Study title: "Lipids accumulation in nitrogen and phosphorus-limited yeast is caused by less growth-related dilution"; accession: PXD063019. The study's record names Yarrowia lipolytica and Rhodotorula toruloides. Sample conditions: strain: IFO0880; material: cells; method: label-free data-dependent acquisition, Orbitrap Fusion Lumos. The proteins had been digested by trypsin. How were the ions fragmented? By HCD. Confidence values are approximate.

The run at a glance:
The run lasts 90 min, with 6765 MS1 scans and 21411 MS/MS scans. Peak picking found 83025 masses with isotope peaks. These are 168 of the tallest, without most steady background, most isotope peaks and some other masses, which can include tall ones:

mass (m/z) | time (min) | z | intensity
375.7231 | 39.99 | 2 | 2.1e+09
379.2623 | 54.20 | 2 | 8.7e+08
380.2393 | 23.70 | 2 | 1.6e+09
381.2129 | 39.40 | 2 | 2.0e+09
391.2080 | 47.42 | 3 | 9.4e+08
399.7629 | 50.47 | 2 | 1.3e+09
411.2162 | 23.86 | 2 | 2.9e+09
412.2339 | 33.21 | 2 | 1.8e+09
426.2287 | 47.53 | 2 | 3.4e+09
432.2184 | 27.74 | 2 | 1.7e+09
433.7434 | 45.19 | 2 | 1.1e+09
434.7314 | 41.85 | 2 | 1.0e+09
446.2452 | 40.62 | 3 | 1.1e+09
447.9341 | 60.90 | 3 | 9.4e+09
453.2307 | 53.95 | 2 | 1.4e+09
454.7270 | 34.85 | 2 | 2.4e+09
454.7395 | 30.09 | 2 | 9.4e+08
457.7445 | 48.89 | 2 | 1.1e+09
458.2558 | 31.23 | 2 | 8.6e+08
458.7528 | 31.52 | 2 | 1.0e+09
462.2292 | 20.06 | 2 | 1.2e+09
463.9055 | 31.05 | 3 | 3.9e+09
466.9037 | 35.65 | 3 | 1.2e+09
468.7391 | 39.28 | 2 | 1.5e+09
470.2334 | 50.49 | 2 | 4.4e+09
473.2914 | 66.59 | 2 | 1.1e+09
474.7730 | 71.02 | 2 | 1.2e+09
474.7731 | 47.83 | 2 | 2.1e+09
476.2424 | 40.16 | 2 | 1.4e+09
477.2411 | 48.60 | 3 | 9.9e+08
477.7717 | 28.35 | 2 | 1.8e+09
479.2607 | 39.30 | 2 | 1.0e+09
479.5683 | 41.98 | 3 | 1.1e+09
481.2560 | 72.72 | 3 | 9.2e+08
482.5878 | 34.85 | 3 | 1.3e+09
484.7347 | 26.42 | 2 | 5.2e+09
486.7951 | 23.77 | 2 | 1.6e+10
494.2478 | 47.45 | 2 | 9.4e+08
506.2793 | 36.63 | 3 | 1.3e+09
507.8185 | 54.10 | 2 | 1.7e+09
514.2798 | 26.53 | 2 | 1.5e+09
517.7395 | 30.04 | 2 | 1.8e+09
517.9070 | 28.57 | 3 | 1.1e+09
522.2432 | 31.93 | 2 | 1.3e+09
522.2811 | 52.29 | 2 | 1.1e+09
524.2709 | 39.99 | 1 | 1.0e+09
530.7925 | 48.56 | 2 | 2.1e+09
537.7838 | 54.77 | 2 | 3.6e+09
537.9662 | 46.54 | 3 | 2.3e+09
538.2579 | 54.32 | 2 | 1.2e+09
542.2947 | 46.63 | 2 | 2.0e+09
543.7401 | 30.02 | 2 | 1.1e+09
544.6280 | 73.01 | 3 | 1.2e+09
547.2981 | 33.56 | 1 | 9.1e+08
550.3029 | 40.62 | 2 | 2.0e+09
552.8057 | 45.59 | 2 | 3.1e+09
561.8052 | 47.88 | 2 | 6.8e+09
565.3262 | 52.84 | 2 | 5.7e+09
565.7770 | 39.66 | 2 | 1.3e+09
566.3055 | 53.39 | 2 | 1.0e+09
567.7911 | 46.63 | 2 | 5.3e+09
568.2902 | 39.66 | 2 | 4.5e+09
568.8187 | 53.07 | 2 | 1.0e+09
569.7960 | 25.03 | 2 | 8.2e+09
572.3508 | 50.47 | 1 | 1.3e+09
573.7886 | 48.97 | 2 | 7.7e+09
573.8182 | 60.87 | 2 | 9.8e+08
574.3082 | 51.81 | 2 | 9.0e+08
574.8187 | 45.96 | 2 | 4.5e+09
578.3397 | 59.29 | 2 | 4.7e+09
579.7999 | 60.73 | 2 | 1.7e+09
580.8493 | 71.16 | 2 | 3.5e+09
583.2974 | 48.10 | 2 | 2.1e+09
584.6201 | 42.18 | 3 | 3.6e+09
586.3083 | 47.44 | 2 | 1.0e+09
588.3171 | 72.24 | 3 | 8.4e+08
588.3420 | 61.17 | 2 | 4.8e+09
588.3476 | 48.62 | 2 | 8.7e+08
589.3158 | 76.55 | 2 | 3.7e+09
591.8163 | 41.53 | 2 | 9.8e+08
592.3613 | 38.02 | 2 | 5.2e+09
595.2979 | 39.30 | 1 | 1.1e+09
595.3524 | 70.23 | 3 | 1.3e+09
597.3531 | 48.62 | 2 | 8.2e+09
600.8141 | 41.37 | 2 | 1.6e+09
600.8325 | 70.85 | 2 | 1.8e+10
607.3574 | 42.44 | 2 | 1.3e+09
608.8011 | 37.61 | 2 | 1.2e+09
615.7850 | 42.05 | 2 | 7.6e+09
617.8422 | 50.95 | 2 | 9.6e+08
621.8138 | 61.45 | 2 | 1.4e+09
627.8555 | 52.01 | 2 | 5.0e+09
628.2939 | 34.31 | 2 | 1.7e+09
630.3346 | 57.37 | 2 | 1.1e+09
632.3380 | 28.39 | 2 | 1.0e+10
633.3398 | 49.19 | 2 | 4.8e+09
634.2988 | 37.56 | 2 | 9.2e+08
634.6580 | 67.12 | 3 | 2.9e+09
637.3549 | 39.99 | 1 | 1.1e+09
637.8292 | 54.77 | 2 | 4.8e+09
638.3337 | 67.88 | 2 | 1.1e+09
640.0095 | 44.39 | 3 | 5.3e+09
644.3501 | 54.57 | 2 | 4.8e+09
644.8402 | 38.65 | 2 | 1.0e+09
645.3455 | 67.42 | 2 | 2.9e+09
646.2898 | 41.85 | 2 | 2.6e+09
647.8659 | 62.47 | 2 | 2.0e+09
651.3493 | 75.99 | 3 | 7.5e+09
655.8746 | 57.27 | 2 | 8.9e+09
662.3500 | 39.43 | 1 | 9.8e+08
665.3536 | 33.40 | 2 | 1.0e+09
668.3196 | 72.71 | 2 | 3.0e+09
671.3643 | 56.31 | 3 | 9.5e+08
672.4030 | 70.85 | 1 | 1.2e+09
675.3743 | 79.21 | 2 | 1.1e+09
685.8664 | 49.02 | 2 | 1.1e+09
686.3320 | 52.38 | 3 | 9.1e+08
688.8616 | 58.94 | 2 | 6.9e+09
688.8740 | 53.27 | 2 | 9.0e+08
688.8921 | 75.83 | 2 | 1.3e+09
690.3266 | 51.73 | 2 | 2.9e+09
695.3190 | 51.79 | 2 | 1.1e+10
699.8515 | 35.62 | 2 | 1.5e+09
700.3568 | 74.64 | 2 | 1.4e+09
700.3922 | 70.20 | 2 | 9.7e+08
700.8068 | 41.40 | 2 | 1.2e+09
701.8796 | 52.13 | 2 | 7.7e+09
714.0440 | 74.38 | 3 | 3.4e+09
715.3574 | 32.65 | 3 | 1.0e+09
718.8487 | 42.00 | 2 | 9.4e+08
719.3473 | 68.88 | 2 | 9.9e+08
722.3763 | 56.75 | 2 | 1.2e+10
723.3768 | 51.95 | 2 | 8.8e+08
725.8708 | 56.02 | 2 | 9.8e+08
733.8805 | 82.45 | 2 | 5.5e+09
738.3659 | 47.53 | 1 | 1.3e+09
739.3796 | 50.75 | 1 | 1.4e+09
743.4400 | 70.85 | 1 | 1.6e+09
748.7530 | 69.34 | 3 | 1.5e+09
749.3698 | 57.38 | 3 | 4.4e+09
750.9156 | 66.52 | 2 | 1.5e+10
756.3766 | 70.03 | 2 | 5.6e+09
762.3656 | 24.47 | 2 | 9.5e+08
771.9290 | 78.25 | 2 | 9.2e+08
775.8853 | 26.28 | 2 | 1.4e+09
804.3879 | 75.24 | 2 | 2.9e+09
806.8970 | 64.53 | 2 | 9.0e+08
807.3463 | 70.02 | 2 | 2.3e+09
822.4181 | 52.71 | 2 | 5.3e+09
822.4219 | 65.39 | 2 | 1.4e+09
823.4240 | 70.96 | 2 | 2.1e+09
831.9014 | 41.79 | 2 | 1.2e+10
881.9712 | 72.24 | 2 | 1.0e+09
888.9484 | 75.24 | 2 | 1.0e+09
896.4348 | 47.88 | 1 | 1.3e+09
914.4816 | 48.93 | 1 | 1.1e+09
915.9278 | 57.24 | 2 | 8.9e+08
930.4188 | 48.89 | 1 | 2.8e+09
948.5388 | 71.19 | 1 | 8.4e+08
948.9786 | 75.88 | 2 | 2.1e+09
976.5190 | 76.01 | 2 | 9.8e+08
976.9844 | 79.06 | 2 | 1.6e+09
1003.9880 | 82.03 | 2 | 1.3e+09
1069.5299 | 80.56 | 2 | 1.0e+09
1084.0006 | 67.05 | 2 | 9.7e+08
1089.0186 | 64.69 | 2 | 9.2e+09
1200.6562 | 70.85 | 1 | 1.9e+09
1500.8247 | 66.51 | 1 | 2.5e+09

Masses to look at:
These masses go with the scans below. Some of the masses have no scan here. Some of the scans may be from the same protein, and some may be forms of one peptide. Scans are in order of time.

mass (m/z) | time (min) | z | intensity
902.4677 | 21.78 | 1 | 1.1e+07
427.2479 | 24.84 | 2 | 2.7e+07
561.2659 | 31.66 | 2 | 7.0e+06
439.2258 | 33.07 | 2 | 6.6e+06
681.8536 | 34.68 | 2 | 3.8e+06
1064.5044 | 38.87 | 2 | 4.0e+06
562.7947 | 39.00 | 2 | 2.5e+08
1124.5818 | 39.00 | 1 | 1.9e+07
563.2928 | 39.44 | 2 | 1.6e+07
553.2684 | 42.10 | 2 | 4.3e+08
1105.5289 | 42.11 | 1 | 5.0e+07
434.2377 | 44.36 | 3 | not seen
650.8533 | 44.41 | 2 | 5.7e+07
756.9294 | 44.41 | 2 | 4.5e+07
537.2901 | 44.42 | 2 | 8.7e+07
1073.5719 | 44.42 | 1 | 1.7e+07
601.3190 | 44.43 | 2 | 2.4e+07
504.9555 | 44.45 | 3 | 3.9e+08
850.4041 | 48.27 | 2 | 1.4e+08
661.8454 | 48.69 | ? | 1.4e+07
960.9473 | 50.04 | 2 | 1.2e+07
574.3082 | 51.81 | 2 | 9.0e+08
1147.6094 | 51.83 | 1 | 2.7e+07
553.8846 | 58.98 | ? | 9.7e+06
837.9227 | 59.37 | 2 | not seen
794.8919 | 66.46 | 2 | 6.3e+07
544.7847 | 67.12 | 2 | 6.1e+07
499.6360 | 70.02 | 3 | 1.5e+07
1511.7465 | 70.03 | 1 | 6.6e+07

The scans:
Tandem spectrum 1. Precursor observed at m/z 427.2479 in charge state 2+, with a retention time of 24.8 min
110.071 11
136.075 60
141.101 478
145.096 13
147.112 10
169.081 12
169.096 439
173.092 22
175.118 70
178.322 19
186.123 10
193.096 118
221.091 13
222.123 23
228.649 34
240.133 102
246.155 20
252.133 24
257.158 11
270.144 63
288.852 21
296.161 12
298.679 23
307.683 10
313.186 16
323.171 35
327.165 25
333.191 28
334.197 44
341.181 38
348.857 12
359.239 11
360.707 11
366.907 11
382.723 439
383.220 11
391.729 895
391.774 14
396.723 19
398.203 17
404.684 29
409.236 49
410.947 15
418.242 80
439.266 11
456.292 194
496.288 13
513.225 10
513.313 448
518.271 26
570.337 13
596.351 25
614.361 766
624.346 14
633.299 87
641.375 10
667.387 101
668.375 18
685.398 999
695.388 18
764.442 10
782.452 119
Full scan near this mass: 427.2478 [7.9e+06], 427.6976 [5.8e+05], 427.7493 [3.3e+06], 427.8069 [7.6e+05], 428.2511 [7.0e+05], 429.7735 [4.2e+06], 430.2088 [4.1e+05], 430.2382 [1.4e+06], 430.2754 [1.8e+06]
Putative peptide: APATGPLAR (0.99)
Fragment annotation:
- a2, 141.101
- internal AT-CO, 145.096
- b2, 169.096
- internal AT, 173.092
- y1, 175.118
- b3-H2O, 222.123
- y4^2, 228.649
- b3, 240.133
- y2, 246.155
- internal PAT-H2O, 252.133
- y5^2, 257.158
- internal PAT, 270.144
- y6-H2O^2, 298.679
- y6^2, 307.683
- a4, 313.186
- b4-H2O, 323.171
- internal PATG, 327.165
- y7-H2O^2, 334.197
- b4, 341.181
- y3, 359.239
- y8-H2O^2, 382.723
- y8-NH3^2, 383.220
- y8^2, 391.729
- b5, 398.203
- p-H2O^2, 418.242
- y4-NH3, 439.266
- y4, 456.292
- y5-NH3, 496.288
- y5, 513.313
- y6-H2O, 596.351
- y6, 614.361
- y7-H2O, 667.387
- y7-NH3, 668.375
- y7, 685.398
- y8-H2O, 764.442
- y8, 782.452

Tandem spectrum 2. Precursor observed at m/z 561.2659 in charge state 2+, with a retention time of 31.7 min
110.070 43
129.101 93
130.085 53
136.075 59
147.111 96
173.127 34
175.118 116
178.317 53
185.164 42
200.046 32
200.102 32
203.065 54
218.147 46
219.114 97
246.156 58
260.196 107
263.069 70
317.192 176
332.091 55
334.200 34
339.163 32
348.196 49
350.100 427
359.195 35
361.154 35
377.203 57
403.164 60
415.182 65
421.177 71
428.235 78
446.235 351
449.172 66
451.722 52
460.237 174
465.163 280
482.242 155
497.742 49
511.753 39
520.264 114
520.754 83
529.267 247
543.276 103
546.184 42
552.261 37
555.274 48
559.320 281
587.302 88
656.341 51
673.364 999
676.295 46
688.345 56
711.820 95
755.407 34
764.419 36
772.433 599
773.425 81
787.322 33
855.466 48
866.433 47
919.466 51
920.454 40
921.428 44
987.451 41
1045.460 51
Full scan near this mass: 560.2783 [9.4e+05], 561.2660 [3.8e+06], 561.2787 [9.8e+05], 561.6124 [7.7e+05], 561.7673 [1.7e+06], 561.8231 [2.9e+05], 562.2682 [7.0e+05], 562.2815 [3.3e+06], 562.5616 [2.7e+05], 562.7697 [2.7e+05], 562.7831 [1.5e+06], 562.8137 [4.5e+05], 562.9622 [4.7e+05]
Putative peptide: SDM[Oxidation]VNLEAAR (0.99)
Fragment annotation:
- y1, 175.118
- b2, 203.065
- y2, 246.156
- internal DM[Oxidation], 263.069
- y3, 317.192
- b3-H2O, 332.091
- b3, 350.100
- internal M[Oxidation]VN, 361.154
- a4, 421.177
- y8-CH4SO^2, 428.235
- y4, 446.235
- b4, 449.172
- y8-NH3^2, 451.722
- y8^2, 460.237
- p-CH4SO^2, 529.267
- b5-NH3, 546.184
- p-H2O^2, 552.261
- y5, 559.320
- y6-NH3, 656.341
- y6, 673.364
- b6, 676.295
- y7-NH3, 755.407
- y7, 772.433
- b7-H2O, 787.322
- y8-CH4SO, 855.466
- y8, 919.466

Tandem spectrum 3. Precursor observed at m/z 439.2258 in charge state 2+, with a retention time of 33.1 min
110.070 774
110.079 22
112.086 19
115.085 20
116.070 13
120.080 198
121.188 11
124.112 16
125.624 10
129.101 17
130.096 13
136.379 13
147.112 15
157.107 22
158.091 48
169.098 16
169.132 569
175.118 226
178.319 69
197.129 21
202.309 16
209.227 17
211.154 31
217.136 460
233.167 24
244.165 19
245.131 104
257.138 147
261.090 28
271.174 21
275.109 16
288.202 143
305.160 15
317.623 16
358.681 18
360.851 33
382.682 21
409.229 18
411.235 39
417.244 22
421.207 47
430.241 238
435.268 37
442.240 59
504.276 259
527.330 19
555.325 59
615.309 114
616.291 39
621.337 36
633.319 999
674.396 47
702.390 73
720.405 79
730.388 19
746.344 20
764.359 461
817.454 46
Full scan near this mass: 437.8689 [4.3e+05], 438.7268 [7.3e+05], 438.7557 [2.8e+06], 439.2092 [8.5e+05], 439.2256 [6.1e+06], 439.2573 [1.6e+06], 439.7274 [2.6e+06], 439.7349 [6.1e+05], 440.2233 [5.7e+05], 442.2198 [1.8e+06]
Putative peptide: LMESELR (0.95)
Fragment annotation:
- Imm-R-NH3, 112.086
- y1-H2O, 157.107
- y1-NH3, 158.091
- y1, 175.118
- a2, 217.136
- b2, 245.131
- internal ME, 261.090
- y2-NH3, 271.174
- y2, 288.202
- y6^2, 382.682
- y3, 417.244
- y4, 504.276
- y5-H2O, 615.309
- y5-NH3, 616.291
- y5, 633.319
- y6-H2O, 746.344
- y6, 764.359

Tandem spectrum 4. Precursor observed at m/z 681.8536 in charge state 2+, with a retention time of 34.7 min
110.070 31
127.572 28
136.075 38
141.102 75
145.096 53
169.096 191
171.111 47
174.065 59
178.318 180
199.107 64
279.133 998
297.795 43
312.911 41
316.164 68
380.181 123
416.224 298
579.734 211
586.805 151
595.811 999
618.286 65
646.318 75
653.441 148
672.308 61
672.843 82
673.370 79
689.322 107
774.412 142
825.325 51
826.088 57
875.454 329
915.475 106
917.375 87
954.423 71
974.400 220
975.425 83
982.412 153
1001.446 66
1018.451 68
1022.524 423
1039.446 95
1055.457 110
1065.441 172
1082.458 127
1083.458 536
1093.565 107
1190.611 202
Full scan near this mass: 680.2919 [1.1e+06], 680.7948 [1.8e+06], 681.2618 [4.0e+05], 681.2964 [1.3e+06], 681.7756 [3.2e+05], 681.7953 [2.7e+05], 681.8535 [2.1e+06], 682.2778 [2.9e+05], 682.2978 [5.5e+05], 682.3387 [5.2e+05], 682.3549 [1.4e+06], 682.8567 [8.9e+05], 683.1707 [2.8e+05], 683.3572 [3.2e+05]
Putative peptide: no confident match

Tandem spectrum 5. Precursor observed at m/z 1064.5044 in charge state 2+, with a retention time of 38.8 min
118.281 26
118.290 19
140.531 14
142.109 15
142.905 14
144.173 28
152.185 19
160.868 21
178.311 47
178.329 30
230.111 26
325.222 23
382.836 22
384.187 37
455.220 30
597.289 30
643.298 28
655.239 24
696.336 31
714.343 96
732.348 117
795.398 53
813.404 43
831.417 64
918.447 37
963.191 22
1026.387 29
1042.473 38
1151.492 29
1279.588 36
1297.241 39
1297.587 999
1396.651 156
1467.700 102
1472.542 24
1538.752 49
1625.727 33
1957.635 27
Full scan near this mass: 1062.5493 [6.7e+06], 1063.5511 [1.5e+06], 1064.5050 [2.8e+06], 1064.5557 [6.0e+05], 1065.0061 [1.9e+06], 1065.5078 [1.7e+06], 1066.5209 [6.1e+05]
Putative peptide: SGVASTSAAVPSASETQSAYEK (0.90)
Fragment annotation:
- b5-H2O, 384.187
- y5, 597.289
- b8-H2O, 643.298
- b9-H2O, 714.343
- b9, 732.348
- b10-H2O, 813.404
- b10, 831.417
- y9, 1042.473
- y12-H2O, 1279.588
- y12, 1297.587
- y13, 1396.651
- y14, 1467.700
- y15, 1538.752

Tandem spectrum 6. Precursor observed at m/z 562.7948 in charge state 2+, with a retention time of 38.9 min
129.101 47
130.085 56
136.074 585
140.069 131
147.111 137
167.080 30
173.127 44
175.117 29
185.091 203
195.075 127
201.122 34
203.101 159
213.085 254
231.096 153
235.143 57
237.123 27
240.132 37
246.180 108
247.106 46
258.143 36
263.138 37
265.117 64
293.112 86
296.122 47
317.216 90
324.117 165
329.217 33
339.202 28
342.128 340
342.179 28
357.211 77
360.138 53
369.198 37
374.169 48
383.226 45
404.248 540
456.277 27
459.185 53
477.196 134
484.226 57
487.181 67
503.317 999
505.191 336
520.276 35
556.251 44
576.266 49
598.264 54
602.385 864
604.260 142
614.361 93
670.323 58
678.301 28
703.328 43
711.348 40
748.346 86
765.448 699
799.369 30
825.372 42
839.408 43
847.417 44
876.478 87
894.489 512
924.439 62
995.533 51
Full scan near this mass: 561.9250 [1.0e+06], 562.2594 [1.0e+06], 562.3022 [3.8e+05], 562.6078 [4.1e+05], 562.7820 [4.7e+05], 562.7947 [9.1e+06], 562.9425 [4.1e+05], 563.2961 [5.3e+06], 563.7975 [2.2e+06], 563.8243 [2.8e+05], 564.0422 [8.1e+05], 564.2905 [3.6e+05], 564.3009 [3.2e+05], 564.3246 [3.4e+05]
Putative peptide: ETEYVVSAVK (0.99)
Fragment annotation:
- y1-H2O, 129.101
- y1-NH3, 130.085
- Imm-Y, 136.074
- y1, 147.111
- a2, 203.101
- b2-H2O, 213.085
- b2, 231.096
- internal YV-CO, 235.143
- internal VSA-H2O, 240.132
- y2, 246.180
- internal VSA, 258.143
- internal YV, 263.138
- internal EY-CO, 265.117
- internal EY, 293.112
- y3, 317.216
- b3-H2O, 342.128
- internal VVSA, 357.211
- b3, 360.138
- y7^2, 383.226
- y4, 404.248
- y5, 503.317
- b4-H2O, 505.191
- y6, 602.385
- b5-H2O, 604.260
- b6-H2O, 703.328
- y7, 765.448
- y8-H2O, 876.478
- y8, 894.489
- y9, 995.533

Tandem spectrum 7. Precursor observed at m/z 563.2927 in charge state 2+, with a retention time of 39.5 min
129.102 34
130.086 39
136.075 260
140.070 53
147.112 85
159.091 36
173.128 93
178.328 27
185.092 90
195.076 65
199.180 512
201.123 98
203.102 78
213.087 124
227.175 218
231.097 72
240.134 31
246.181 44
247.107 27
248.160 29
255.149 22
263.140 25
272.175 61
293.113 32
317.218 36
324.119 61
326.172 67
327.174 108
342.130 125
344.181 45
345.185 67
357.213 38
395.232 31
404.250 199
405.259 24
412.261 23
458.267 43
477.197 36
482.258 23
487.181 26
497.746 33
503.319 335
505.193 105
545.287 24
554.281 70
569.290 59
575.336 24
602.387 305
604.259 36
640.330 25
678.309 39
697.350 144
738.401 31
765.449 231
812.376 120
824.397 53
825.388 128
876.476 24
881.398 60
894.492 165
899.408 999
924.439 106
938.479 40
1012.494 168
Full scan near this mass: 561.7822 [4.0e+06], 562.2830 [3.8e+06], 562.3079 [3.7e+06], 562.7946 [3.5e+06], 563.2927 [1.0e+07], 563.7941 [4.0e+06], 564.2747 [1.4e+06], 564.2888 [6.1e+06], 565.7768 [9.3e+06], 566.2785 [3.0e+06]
Putative peptide: ETEYVVSAVK via the M+1 peak (0.90)
Fragment annotation:
- y1-H2O, 129.102
- y1-NH3, 130.086
- Imm-Y, 136.075
- y1, 147.112
- a2, 203.102
- b2-H2O, 213.087
- b2, 231.097
- y2, 246.181
- y3, 317.218
- b3-H2O, 342.130
- internal VVSA, 357.213
- y4, 404.250
- y5, 503.319
- b4-H2O, 505.193
- p-NH3^2, 554.281
- y6, 602.387
- b5-H2O, 604.259
- y7, 765.449
- y8-H2O, 876.476
- y8, 894.492

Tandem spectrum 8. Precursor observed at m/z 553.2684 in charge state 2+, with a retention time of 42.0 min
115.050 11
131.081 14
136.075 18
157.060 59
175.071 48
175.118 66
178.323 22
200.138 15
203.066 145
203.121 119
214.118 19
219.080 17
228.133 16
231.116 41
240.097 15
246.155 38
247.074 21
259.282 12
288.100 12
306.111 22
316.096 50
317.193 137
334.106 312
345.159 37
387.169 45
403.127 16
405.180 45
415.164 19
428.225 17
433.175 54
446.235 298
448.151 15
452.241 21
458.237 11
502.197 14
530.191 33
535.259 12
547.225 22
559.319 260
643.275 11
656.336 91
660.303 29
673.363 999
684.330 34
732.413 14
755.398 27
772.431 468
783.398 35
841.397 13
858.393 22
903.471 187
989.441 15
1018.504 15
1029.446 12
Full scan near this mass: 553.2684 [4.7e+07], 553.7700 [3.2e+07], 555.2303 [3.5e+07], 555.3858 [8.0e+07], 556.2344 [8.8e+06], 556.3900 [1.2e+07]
Relative to scan 2, this peptide measures about 15.99 Da lighter. The peaks in common include that scan's b2, y1, y2, y3, y4, y5, y6 and y7. Moved by the same mass, divided by the ion's charge: that scan's b3 to 334.106, b4 to 433.175, b6 to 660.303, y8 to 903.471, y8^2 to 452.241.
Putative peptide: SDMVNLEAAR (0.99)
Fragment annotation:
- a2, 175.071
- y1, 175.118
- internal NL-CO, 200.138
- b2, 203.066
- internal MV-CO, 203.121
- internal VN, 214.118
- internal DM-CO, 219.080
- internal NL, 228.133
- internal MV, 231.116
- y2, 246.155
- internal DM, 247.074
- a3, 306.111
- b3-H2O, 316.096
- y3, 317.193
- b3, 334.106
- internal MVN, 345.159
- a4, 405.180
- b4-H2O, 415.164
- y4-H2O, 428.225
- b4, 433.175
- y4, 446.235
- y8^2, 452.241
- b5-NH3, 530.191
- y5, 559.319
- b6-NH3, 643.275
- y6-NH3, 656.336
- b6, 660.303
- y6, 673.363
- y7-NH3, 755.398
- y7, 772.431
- y8, 903.471
- y9, 1018.504

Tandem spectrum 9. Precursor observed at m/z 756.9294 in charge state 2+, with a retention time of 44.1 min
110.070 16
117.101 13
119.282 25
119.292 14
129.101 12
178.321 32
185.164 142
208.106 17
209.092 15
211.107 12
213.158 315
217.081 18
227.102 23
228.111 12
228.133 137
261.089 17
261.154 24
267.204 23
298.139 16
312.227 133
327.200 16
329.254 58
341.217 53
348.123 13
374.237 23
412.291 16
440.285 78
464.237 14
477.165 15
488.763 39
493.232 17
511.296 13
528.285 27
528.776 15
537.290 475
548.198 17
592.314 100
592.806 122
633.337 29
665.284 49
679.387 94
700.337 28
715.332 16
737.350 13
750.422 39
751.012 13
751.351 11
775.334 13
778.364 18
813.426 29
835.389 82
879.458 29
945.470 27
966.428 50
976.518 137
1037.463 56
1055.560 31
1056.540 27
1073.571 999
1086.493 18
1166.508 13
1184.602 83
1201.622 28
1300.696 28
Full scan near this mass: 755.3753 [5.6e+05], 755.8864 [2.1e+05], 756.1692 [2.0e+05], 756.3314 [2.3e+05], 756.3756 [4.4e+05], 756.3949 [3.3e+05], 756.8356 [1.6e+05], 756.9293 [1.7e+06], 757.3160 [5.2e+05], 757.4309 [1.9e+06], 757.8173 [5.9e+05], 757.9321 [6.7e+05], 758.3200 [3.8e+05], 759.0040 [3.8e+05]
Putative peptide: VLVQPPEAPAHLNK (0.99)
Fragment annotation:
- Imm-H, 110.070
- y1-H2O, 129.101
- a2, 185.164
- internal PE-H2O, 209.092
- b2, 213.158
- internal PE, 227.102
- internal VQ, 228.133
- y2, 261.154
- internal PEA, 298.139
- b3, 312.227
- internal LVQ, 341.217
- y3, 374.237
- a4, 412.291
- b4, 440.285
- y9^2, 488.763
- y4, 511.296
- y10-H2O^2, 528.285
- y10-NH3^2, 528.776
- y10^2, 537.290
- y11-H2O^2, 592.314
- y11-NH3^2, 592.806
- y6, 679.387
- y7, 750.422
- y8, 879.458
- y9, 976.518
- y10-H2O, 1055.560
- y10-NH3, 1056.540
- y10, 1073.571
- y11-NH3, 1184.602
- y11, 1201.622
- y12, 1300.696

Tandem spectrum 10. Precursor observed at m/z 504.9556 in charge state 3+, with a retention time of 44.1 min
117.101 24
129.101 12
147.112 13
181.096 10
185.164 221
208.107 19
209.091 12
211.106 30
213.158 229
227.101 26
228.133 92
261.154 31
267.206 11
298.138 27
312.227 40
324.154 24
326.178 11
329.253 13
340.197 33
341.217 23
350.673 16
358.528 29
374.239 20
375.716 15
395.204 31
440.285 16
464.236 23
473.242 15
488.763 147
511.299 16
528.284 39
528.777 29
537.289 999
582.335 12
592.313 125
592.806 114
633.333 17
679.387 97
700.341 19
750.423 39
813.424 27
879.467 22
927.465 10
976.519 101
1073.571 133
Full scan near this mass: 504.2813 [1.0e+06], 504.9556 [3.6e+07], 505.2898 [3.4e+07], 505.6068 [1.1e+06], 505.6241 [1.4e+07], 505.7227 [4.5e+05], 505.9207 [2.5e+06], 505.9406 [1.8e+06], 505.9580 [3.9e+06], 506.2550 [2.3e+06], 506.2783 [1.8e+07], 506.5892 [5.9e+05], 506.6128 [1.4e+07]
The same neutral mass as scan 9, in a different charge state and at about the same time. Recurring here: that scan's y4, y6, y7, y8, y9, y9^2, y10 and y10^2.
Putative peptide: VLVQPPEAPAHLNK (0.99)
Fragment annotation:
- y1-H2O, 129.101
- y1, 147.112
- a2, 185.164
- internal PE-H2O, 209.091
- b2, 213.158
- internal PE, 227.101
- internal VQ, 228.133
- y2, 261.154
- internal PEA, 298.138
- b3, 312.227
- internal PPE, 324.154
- y6^2, 340.197
- internal LVQ, 341.217
- y3, 374.239
- y7^2, 375.716
- b4, 440.285
- y9^2, 488.763
- y4, 511.299
- y10-H2O^2, 528.284
- y10-NH3^2, 528.777
- y10^2, 537.289
- y5, 582.335
- y11-H2O^2, 592.313
- y11-NH3^2, 592.806
- y6, 679.387
- y7, 750.423
- y8, 879.467
- y9, 976.519
- y10, 1073.571

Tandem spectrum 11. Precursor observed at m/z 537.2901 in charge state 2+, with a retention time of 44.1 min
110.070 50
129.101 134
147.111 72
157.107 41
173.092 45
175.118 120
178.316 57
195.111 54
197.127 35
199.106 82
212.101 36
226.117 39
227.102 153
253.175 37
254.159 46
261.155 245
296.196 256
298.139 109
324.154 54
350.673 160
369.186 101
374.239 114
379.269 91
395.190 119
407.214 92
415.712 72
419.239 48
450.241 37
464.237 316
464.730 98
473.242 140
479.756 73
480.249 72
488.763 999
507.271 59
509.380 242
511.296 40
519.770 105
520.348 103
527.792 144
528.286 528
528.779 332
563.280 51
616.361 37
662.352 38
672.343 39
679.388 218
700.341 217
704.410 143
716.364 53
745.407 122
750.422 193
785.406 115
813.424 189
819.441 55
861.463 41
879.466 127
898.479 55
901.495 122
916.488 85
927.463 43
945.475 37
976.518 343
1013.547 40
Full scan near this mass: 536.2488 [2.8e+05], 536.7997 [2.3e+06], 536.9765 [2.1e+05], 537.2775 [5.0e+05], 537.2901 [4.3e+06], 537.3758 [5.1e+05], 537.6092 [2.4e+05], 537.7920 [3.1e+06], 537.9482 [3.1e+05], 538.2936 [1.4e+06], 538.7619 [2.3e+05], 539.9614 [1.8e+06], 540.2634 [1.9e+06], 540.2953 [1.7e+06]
Relative to scan 9, the neutral mass is about 439.28 Da lighter. The two peak together, so the shorter may have broken off the longer in the ion source. The peaks in common include that scan's y2, y3, y4, y6, y7, y8, y9 and y9^2.
Putative peptide: PPEAPAHLNK (0.99)
Fragment annotation:
- Imm-H, 110.070
- y1-H2O, 129.101
- y1, 147.111
- b2, 195.111
- internal PE-CO, 199.106
- internal PE, 227.102
- y2, 261.155
- internal PEA, 298.139
- b3, 324.154
- b7^2, 350.673
- y3, 374.239
- b4, 395.190
- b8^2, 407.214
- internal PAHL, 419.239
- b9^2, 464.237
- y9-H2O^2, 479.756
- y9-NH3^2, 480.249
- y9^2, 488.763
- y4, 511.296
- p-H2O^2, 528.286
- p-NH3^2, 528.779
- b6, 563.280
- y6-NH3, 662.352
- a7, 672.343
- y6, 679.388
- b7, 700.341
- y7, 750.422
- b8, 813.424
- y8-H2O, 861.463
- y8, 879.466
- b9, 927.463
- y9, 976.518

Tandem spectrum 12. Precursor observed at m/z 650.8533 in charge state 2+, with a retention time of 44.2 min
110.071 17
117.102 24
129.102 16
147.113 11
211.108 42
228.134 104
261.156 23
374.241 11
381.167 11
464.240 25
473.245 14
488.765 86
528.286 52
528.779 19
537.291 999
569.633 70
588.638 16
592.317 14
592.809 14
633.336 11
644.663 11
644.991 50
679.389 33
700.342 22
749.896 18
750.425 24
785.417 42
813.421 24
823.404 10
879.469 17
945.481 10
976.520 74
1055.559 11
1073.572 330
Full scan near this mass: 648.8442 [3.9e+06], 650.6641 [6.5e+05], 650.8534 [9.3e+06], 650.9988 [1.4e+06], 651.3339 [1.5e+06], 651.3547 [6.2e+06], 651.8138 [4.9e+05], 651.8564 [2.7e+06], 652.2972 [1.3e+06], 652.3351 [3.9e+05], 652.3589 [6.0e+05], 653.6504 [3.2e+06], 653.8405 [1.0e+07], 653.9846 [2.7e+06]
Compared with scan 9, this peptide measures about 212.15 Da lighter. The two peak together, so the shorter may have broken off the longer in the ion source. Shared peaks include scan 9's y3, y6, y7, y8, y9, y9^2, y10 and y10^2. Moved by the same mass: that scan's b4 to 228.134 (b2 here).
Putative peptide: VQPPEAPAHLNK (0.99)
Fragment annotation:
- Imm-H, 110.071
- y1-H2O, 129.102
- y1, 147.113
- b2-NH3, 211.108
- b2, 228.134
- y2, 261.156
- y3, 374.241
- b9^2, 464.240
- y9^2, 488.765
- y10-H2O^2, 528.286
- y10-NH3^2, 528.779
- y10^2, 537.291
- y11-H2O^2, 592.317
- y11-NH3^2, 592.809
- y6, 679.389
- y7, 750.425
- y8, 879.469
- y9, 976.520
- y10-H2O, 1055.559
- y10, 1073.572

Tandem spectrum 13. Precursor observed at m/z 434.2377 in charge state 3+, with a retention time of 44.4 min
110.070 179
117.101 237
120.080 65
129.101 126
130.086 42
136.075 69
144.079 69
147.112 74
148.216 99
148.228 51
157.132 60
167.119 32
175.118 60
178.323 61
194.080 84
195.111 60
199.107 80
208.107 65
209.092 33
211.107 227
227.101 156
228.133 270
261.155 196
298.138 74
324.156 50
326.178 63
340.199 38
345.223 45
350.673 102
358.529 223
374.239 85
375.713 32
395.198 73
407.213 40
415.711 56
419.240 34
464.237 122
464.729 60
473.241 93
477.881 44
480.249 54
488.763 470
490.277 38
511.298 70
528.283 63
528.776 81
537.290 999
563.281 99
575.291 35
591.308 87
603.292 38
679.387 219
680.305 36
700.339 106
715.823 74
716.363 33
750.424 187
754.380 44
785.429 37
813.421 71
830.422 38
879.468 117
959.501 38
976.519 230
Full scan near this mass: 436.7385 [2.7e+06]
The same neutral mass as scan 12, at another charge and at about the same time. Shared peaks include scan 12's y2, y3, y6, y7, y8, y9, y9^2 and y10^2.
Putative peptide: VQPPEAPAHLNK (0.99)
Fragment annotation:
- Imm-H, 110.070
- y1-H2O, 129.101
- y1-NH3, 130.086
- y1, 147.112
- internal PP-CO, 167.119
- internal PP, 195.111
- internal PE-CO, 199.107
- internal PE-H2O, 209.092
- b2-NH3, 211.107
- internal PE, 227.101
- b2, 228.133
- y2, 261.155
- internal PEA, 298.138
- internal PPE, 324.156
- y9^3, 326.178
- y6^2, 340.199
- y10^3, 358.529
- y3, 374.239
- y7^2, 375.713
- internal PAHL, 419.240
- b9^2, 464.237
- y9-NH3^2, 480.249
- y9^2, 488.763
- y4, 511.298
- y10-H2O^2, 528.283
- y10-NH3^2, 528.776
- y10^2, 537.290
- internal PPEAPA, 563.281
- internal PEAPAH, 603.292
- y6, 679.387
- y7, 750.424
- y8, 879.468
- y9-NH3, 959.501
- y9, 976.519

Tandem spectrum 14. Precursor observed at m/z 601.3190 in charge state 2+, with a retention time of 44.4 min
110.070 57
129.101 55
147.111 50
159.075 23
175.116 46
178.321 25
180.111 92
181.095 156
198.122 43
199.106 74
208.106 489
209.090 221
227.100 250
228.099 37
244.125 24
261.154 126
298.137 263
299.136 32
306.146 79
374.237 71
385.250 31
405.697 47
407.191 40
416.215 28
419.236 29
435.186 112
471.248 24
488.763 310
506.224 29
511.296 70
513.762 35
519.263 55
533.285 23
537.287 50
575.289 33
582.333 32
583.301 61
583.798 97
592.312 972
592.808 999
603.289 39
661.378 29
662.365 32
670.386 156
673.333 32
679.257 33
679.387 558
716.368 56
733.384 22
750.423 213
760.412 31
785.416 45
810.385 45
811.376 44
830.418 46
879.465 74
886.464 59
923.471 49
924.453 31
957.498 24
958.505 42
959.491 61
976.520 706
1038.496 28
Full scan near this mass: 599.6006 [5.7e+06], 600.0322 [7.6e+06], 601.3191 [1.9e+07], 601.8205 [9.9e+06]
Against scan 13, this peptide measures about 99.07 Da lighter. The peaks in common include scan 13's y3, y4, y6, y7, y8, y9, y9^2 and y10^2.
Putative peptide: QPPEAPAHLNK (0.99)
Fragment annotation:
- Imm-H, 110.070
- y1-H2O, 129.101
- y1, 147.111
- a2, 198.122
- internal PE-CO, 199.106
- b2-H2O, 208.106
- b2-NH3, 209.090
- internal PE, 227.100
- y2-NH3, 244.125
- y2, 261.154
- internal PEA, 298.137
- b3-NH3, 306.146
- y3, 374.237
- b8-H2O^2, 405.697
- internal PAHL, 419.236
- b4-NH3, 435.186
- b9^2, 471.248
- y9^2, 488.763
- b5-NH3, 506.224
- y4, 511.296
- b10-H2O^2, 519.263
- internal PAHLN, 533.285
- y10^2, 537.287
- y5, 582.333
- p-H2O^2, 592.312
- p-NH3^2, 592.808
- internal PEAPAH, 603.289
- y6-NH3, 662.365
- b7-H2O, 673.333
- y6, 679.387
- y7, 750.423
- b8-H2O, 810.385
- b8-NH3, 811.376
- y8, 879.465
- b9-H2O, 923.471
- b9-NH3, 924.453
- y9-H2O, 958.505
- y9-NH3, 959.491
- y9, 976.520
- b10-NH3, 1038.496

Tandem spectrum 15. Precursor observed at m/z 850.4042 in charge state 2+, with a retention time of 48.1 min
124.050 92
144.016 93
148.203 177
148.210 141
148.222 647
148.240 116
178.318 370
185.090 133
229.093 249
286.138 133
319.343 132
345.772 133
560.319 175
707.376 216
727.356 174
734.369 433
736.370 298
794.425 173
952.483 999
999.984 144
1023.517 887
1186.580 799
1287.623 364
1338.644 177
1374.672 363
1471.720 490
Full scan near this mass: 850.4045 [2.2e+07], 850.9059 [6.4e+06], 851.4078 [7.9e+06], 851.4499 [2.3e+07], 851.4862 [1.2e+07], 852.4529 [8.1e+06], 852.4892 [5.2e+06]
Putative peptide: NNPSTYATGSFGNTLR (0.99)
Fragment annotation:
- internal PS, 185.090
- b2, 229.093
- internal PST, 286.138
- y5, 560.319
- y6, 707.376
- y14-H2O^2, 727.356
- y14^2, 736.370
- y7, 794.425
- y9, 952.483
- y10, 1023.517
- y11, 1186.580
- y12, 1287.623
- y13, 1374.672
- y14, 1471.720

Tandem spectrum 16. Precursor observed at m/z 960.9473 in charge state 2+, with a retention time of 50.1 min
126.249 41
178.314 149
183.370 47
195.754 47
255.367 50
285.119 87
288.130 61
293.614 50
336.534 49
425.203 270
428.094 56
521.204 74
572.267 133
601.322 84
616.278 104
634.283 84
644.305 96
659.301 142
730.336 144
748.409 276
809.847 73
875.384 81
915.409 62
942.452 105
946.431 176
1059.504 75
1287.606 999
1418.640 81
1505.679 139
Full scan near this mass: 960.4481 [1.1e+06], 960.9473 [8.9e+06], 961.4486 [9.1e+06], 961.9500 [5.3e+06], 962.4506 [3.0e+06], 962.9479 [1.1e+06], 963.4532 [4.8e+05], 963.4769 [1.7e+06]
Putative peptide: ISGSASMPMIANSEAAGGNR (0.90)
Fragment annotation:
- b7-H2O, 616.278
- b7, 634.283
- y13^2, 644.305
- y9, 875.384
- y10, 946.431
- y11, 1059.504
- y13, 1287.606
- y14, 1418.640
- y15, 1505.679

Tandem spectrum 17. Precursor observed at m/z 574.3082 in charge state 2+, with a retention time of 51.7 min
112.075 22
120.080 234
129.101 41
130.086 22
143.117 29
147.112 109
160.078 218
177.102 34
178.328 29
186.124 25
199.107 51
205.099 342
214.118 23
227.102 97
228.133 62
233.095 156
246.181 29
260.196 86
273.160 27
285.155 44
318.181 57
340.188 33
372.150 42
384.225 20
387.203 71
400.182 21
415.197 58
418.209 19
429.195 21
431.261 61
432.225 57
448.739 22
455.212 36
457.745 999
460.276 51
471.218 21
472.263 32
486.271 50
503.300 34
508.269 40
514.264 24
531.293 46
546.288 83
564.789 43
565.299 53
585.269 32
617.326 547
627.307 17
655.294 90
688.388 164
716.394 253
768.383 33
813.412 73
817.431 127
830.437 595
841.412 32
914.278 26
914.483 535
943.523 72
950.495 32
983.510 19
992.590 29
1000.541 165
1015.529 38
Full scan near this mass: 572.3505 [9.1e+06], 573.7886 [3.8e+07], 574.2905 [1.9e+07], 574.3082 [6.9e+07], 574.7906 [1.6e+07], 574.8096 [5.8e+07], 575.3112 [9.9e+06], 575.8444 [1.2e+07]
Putative peptide: FGINVADNAVK (0.99)
Fragment annotation:
- Imm-F, 120.080
- y1-H2O, 129.101
- y1-NH3, 130.086
- y1, 147.112
- a2, 177.102
- internal NV-CO, 186.124
- b2, 205.099
- internal NV, 214.118
- internal IN, 228.133
- y2, 246.181
- internal GIN, 285.155
- b3, 318.181
- internal ADNA, 372.150
- internal GINV, 384.225
- internal NVAD, 400.182
- b4-NH3, 415.197
- y4, 431.261
- b4, 432.225
- y9^2, 472.263
- a5, 503.300
- b5-NH3, 514.264
- b5, 531.293
- y5, 546.288
- p-H2O^2, 565.299
- y6, 617.326
- y7, 716.394
- y8-NH3, 813.412
- y8, 830.437
- y9, 943.523
- y10, 1000.541
Likely interfering peptide: MTPELDAEIK/2 at m/z 573.79, with b2 233.095, y2 260.196, y4 460.276, y6 688.388, y7 817.431, y8 914.483, y9 1015.529

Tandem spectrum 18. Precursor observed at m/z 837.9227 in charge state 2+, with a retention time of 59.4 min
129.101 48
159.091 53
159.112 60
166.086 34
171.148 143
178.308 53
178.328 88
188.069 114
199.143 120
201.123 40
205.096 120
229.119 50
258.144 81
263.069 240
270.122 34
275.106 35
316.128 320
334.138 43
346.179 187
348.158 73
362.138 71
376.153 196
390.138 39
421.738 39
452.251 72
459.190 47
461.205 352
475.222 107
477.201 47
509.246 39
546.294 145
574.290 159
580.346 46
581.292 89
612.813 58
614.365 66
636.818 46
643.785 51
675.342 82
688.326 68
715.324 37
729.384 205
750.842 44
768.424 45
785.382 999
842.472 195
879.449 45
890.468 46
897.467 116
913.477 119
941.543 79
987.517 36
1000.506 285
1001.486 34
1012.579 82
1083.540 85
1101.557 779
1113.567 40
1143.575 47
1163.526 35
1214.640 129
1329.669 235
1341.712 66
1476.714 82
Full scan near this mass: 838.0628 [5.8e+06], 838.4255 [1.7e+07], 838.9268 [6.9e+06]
Putative peptide: VVM[Oxidation]DITSKPPGTVEW (0.99)
Fragment annotation:
- Imm-W, 159.091
- a2, 171.148
- b2, 199.143
- internal TV, 201.123
- y1, 205.096
- internal DI, 229.119
- internal GTV, 258.144
- internal M[Oxidation]D, 263.069
- y2-H2O, 316.128
- y2, 334.138
- b3, 346.179
- internal VM[Oxidation]D, 362.138
- internal M[Oxidation]DI, 376.153
- internal PPGTV, 452.251
- b4, 461.205
- internal VM[Oxidation]DI, 475.222
- internal M[Oxidation]DIT, 477.201
- a5, 546.294
- b5, 574.290
- internal PPGTVE, 581.292
- b12-H2O^2, 612.813
- b6, 675.342
- y6, 688.326
- y7, 785.382
- b8, 890.468
- y8, 913.477
- b9, 987.517
- y9, 1000.506
- y10-H2O, 1083.540
- y10, 1101.557
- y11, 1214.640
- y12, 1329.669
- b13, 1341.712
- y13, 1476.714

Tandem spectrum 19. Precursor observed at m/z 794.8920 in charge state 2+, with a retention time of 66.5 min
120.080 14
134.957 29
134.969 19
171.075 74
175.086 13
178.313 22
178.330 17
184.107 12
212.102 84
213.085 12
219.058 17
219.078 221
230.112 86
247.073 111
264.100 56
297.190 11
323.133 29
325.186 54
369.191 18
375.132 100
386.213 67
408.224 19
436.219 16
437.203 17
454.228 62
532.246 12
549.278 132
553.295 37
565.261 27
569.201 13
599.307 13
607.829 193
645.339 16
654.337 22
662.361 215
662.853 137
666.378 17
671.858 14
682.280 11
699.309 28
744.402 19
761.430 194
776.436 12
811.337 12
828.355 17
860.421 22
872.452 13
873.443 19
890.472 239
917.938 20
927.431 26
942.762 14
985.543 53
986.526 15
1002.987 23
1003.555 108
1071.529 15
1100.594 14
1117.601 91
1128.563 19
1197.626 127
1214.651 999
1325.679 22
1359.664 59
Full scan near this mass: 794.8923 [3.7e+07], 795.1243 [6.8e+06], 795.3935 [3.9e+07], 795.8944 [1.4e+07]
Putative peptide: DMQPNLEVIYRPN (0.99)
Fragment annotation:
- y2-H2O, 212.102
- y2-NH3, 213.085
- a2, 219.078
- y2, 230.112
- b2, 247.073
- internal PNL, 325.186
- y3-NH3, 369.191
- b3, 375.132
- y3, 386.213
- internal PNLE, 454.228
- y4-NH3, 532.246
- y4, 549.278
- internal PNLEV, 553.295
- b5-NH3, 569.201
- y10^2, 607.829
- y5-NH3, 645.339
- y5, 662.361
- y11-H2O^2, 662.853
- internal PNLEVI, 666.378
- y11^2, 671.858
- b6-NH3, 682.280
- b6, 699.309
- y6-NH3, 744.402
- y6, 761.430
- b7, 828.355
- y7-H2O, 872.452
- y7-NH3, 873.443
- y7, 890.472
- b8, 927.431
- y8-H2O, 985.543
- y8-NH3, 986.526
- y8, 1003.555
- y9, 1117.601
- y10-NH3, 1197.626
- y10, 1214.651
- y11-NH3, 1325.679
- b11, 1359.664

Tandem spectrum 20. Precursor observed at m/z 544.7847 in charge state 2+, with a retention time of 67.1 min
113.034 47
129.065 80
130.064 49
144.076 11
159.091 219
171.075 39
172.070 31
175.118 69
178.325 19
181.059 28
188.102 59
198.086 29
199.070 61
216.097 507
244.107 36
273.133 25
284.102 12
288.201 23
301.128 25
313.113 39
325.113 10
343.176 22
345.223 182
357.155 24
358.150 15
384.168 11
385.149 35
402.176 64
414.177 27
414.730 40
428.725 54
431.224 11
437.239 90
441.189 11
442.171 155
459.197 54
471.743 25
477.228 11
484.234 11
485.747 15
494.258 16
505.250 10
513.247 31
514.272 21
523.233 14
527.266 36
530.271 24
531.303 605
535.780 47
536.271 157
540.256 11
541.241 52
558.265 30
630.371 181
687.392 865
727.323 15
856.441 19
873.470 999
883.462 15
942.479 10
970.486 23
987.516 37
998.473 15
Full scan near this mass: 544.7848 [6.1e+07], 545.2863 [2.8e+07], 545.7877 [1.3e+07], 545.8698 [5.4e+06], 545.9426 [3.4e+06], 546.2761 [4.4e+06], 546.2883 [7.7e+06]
Putative peptide: TNWGVWGIR (0.99)
Fragment annotation:
- Imm-W, 159.091
- y1, 175.118
- a2, 188.102
- b2-H2O, 198.086
- b2-NH3, 199.070
- b2, 216.097
- internal WG, 244.107
- internal NW-CO, 273.133
- y2, 288.201
- internal NW, 301.128
- internal WGV, 343.176
- y3, 345.223
- internal NWG, 358.150
- b3-H2O, 384.168
- b3-NH3, 385.149
- b3, 402.176
- y7-NH3^2, 428.725
- y7^2, 437.239
- b4-H2O, 441.189
- b4-NH3, 442.171
- b4, 459.197
- y8-NH3^2, 485.747
- y8^2, 494.258
- y4-NH3, 514.272
- a5, 530.271
- y4, 531.303
- p-H2O^2, 535.780
- p-NH3^2, 536.271
- b5-H2O, 540.256
- b5-NH3, 541.241
- b5, 558.265
- y5, 630.371
- y6, 687.392
- b6-NH3, 727.323
- y7-NH3, 856.441
- y7, 873.470
- y8-NH3, 970.486
- y8, 987.516

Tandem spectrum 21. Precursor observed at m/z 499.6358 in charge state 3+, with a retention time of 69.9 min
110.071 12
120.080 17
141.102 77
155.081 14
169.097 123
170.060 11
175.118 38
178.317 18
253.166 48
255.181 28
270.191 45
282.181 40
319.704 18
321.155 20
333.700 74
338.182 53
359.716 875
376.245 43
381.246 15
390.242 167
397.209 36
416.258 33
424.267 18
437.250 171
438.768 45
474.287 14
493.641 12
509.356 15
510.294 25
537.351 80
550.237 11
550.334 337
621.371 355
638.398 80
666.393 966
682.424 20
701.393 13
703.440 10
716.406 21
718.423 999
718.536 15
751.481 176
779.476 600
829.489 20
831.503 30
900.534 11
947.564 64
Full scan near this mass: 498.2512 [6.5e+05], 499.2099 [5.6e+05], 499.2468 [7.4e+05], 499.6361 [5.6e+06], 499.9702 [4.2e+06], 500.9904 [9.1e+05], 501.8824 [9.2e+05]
Putative peptide: IRPGLELPAIVYR (0.99)
Fragment annotation:
- internal PA-CO, 141.102
- internal PG, 155.081
- internal PA, 169.097
- y1, 175.118
- b2-NH3, 253.166
- b2, 270.191
- internal LPA, 282.181
- y2-NH3, 321.155
- b6^2, 333.700
- y2, 338.182
- y6^2, 359.716
- internal PAIV, 381.246
- b7^2, 390.242
- internal PGLE, 397.209
- y7^2, 416.258
- b4, 424.267
- y3, 437.250
- b8^2, 438.768
- b9^2, 474.287
- a5, 509.356
- internal PGLEL, 510.294
- b5, 537.351
- y4, 550.334
- y5, 621.371
- a6, 638.398
- b6, 666.393
- y6-NH3, 701.393
- y6, 718.423
- a7, 751.481
- b7, 779.476
- y7, 831.503
- b9, 947.564

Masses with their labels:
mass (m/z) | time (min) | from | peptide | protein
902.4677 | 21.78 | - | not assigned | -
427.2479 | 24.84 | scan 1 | APATGPLAR | FGENESH: predicted gene_1.535 protein (A0A0K3C4U7)
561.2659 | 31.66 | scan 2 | SDM[Oxidation]VNLEAAR | Coatomer subunit gamma (A0A0K3CEE4)
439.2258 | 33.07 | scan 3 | LMESELR | BY PROTMAP: gi|647401296|emb|CDR47433.1| RHTO0S14e03642g1_1 [Rhodosporidium toruloides] (A0A0K3C7E0)
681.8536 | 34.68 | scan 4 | not assigned | -
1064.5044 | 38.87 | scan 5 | SGVASTSAAVPSASETQSAYEK | Coatomer subunit gamma (A0A0K3CEE4)
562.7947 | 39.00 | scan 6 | ETEYVVSAVK | Coatomer subunit gamma (A0A0K3CEE4)
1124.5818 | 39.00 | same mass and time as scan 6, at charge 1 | ETEYVVSAVK | Coatomer subunit gamma (A0A0K3CEE4)
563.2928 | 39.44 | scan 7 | ETEYVVSAVK via the M+1 peak | Coatomer subunit gamma (A0A0K3CEE4)
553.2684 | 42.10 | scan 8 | SDMVNLEAAR | Coatomer subunit gamma (A0A0K3CEE4)
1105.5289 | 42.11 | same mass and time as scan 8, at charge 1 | SDMVNLEAAR | Coatomer subunit gamma (A0A0K3CEE4)
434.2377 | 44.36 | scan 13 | VQPPEAPAHLNK | GMP synthase [glutamine-hydrolyzing] (A0A2T0A4T3)
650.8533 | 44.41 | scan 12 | VQPPEAPAHLNK | GMP synthase [glutamine-hydrolyzing] (A0A2T0A4T3)
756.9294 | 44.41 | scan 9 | VLVQPPEAPAHLNK | GMP synthase [glutamine-hydrolyzing] (A0A2T0A4T3)
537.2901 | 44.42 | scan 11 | PPEAPAHLNK | GMP synthase [glutamine-hydrolyzing] (A0A2T0A4T3)
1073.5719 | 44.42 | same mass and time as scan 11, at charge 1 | PPEAPAHLNK | GMP synthase [glutamine-hydrolyzing] (A0A2T0A4T3)
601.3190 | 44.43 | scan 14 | QPPEAPAHLNK | GMP synthase [glutamine-hydrolyzing] (A0A2T0A4T3)
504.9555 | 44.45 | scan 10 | VLVQPPEAPAHLNK | GMP synthase [glutamine-hydrolyzing] (A0A2T0A4T3)
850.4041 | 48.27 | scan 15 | NNPSTYATGSFGNTLR | Coatomer subunit gamma (A0A0K3CEE4)
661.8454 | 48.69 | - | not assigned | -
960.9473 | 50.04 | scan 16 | ISGSASMPMIANSEAAGGNR | BY PROTMAP: gi|647401296|emb|CDR47433.1| RHTO0S14e03642g1_1 [Rhodosporidium toruloides] (A0A0K3C7E0)
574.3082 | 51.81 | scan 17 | FGINVADNAVK | Coatomer subunit gamma (A0A0K3CEE4)
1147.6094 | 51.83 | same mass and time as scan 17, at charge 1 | FGINVADNAVK | Coatomer subunit gamma (A0A0K3CEE4)
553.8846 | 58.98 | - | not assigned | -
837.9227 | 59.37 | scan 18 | VVM[Oxidation]DITSKPPGTVEW | GMP synthase [glutamine-hydrolyzing] (A0A2T0A4T3)
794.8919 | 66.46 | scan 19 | DMQPNLEVIYRPN | Coatomer subunit gamma (A0A0K3CEE4)
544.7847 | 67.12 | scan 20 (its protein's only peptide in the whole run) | TNWGVWGIR | BY PROTMAP: gi|472587604|gb|EMS25100.1| mRNA processing-related protein [Rhodosporidium toruloides NP11] gi|647398653|emb|CDR42756.1| RHTO0S07e03796g1_1 [Rhodosporidium toruloides] (A0A0K3CDQ3) (rests on one peptide)
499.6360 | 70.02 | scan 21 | IRPGLELPAIVYR | BY PROTMAP: gi|647401296|emb|CDR47433.1| RHTO0S14e03642g1_1 [Rhodosporidium toruloides] (A0A0K3C7E0)
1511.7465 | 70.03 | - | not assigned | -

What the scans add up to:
- Scans 2, 5, 6, 7, 8, 15, 17 and 19: 6 peptides of Coatomer subunit gamma (FGENESH: predicted gene_5.326, A0A0K3CEE4). These scans cover residues 107-119, 280-289, 515-525, 628-649, 677-686 and 749-764 of its 910 residues.
- Scans 3, 16 and 21: 3 peptides of BY PROTMAP: gi|647401296|emb|CDR47433.1| RHTO0S14e03642g1_1 [Rhodosporidium toruloides] (FGENESH: predicted gene_2.649, A0A0K3C7E0). These scans cover residues 289-308, 968-980 and 1184-1190 of its 1267 residues.
- Scans 9, 10, 11, 12, 13, 14 and 18: 5 peptides of GMP synthase [glutamine-hydrolyzing] (AAT19DRAFT_15756, A0A2T0A4T3). These scans cover residues 138-151 and 544-558 of its 559 residues.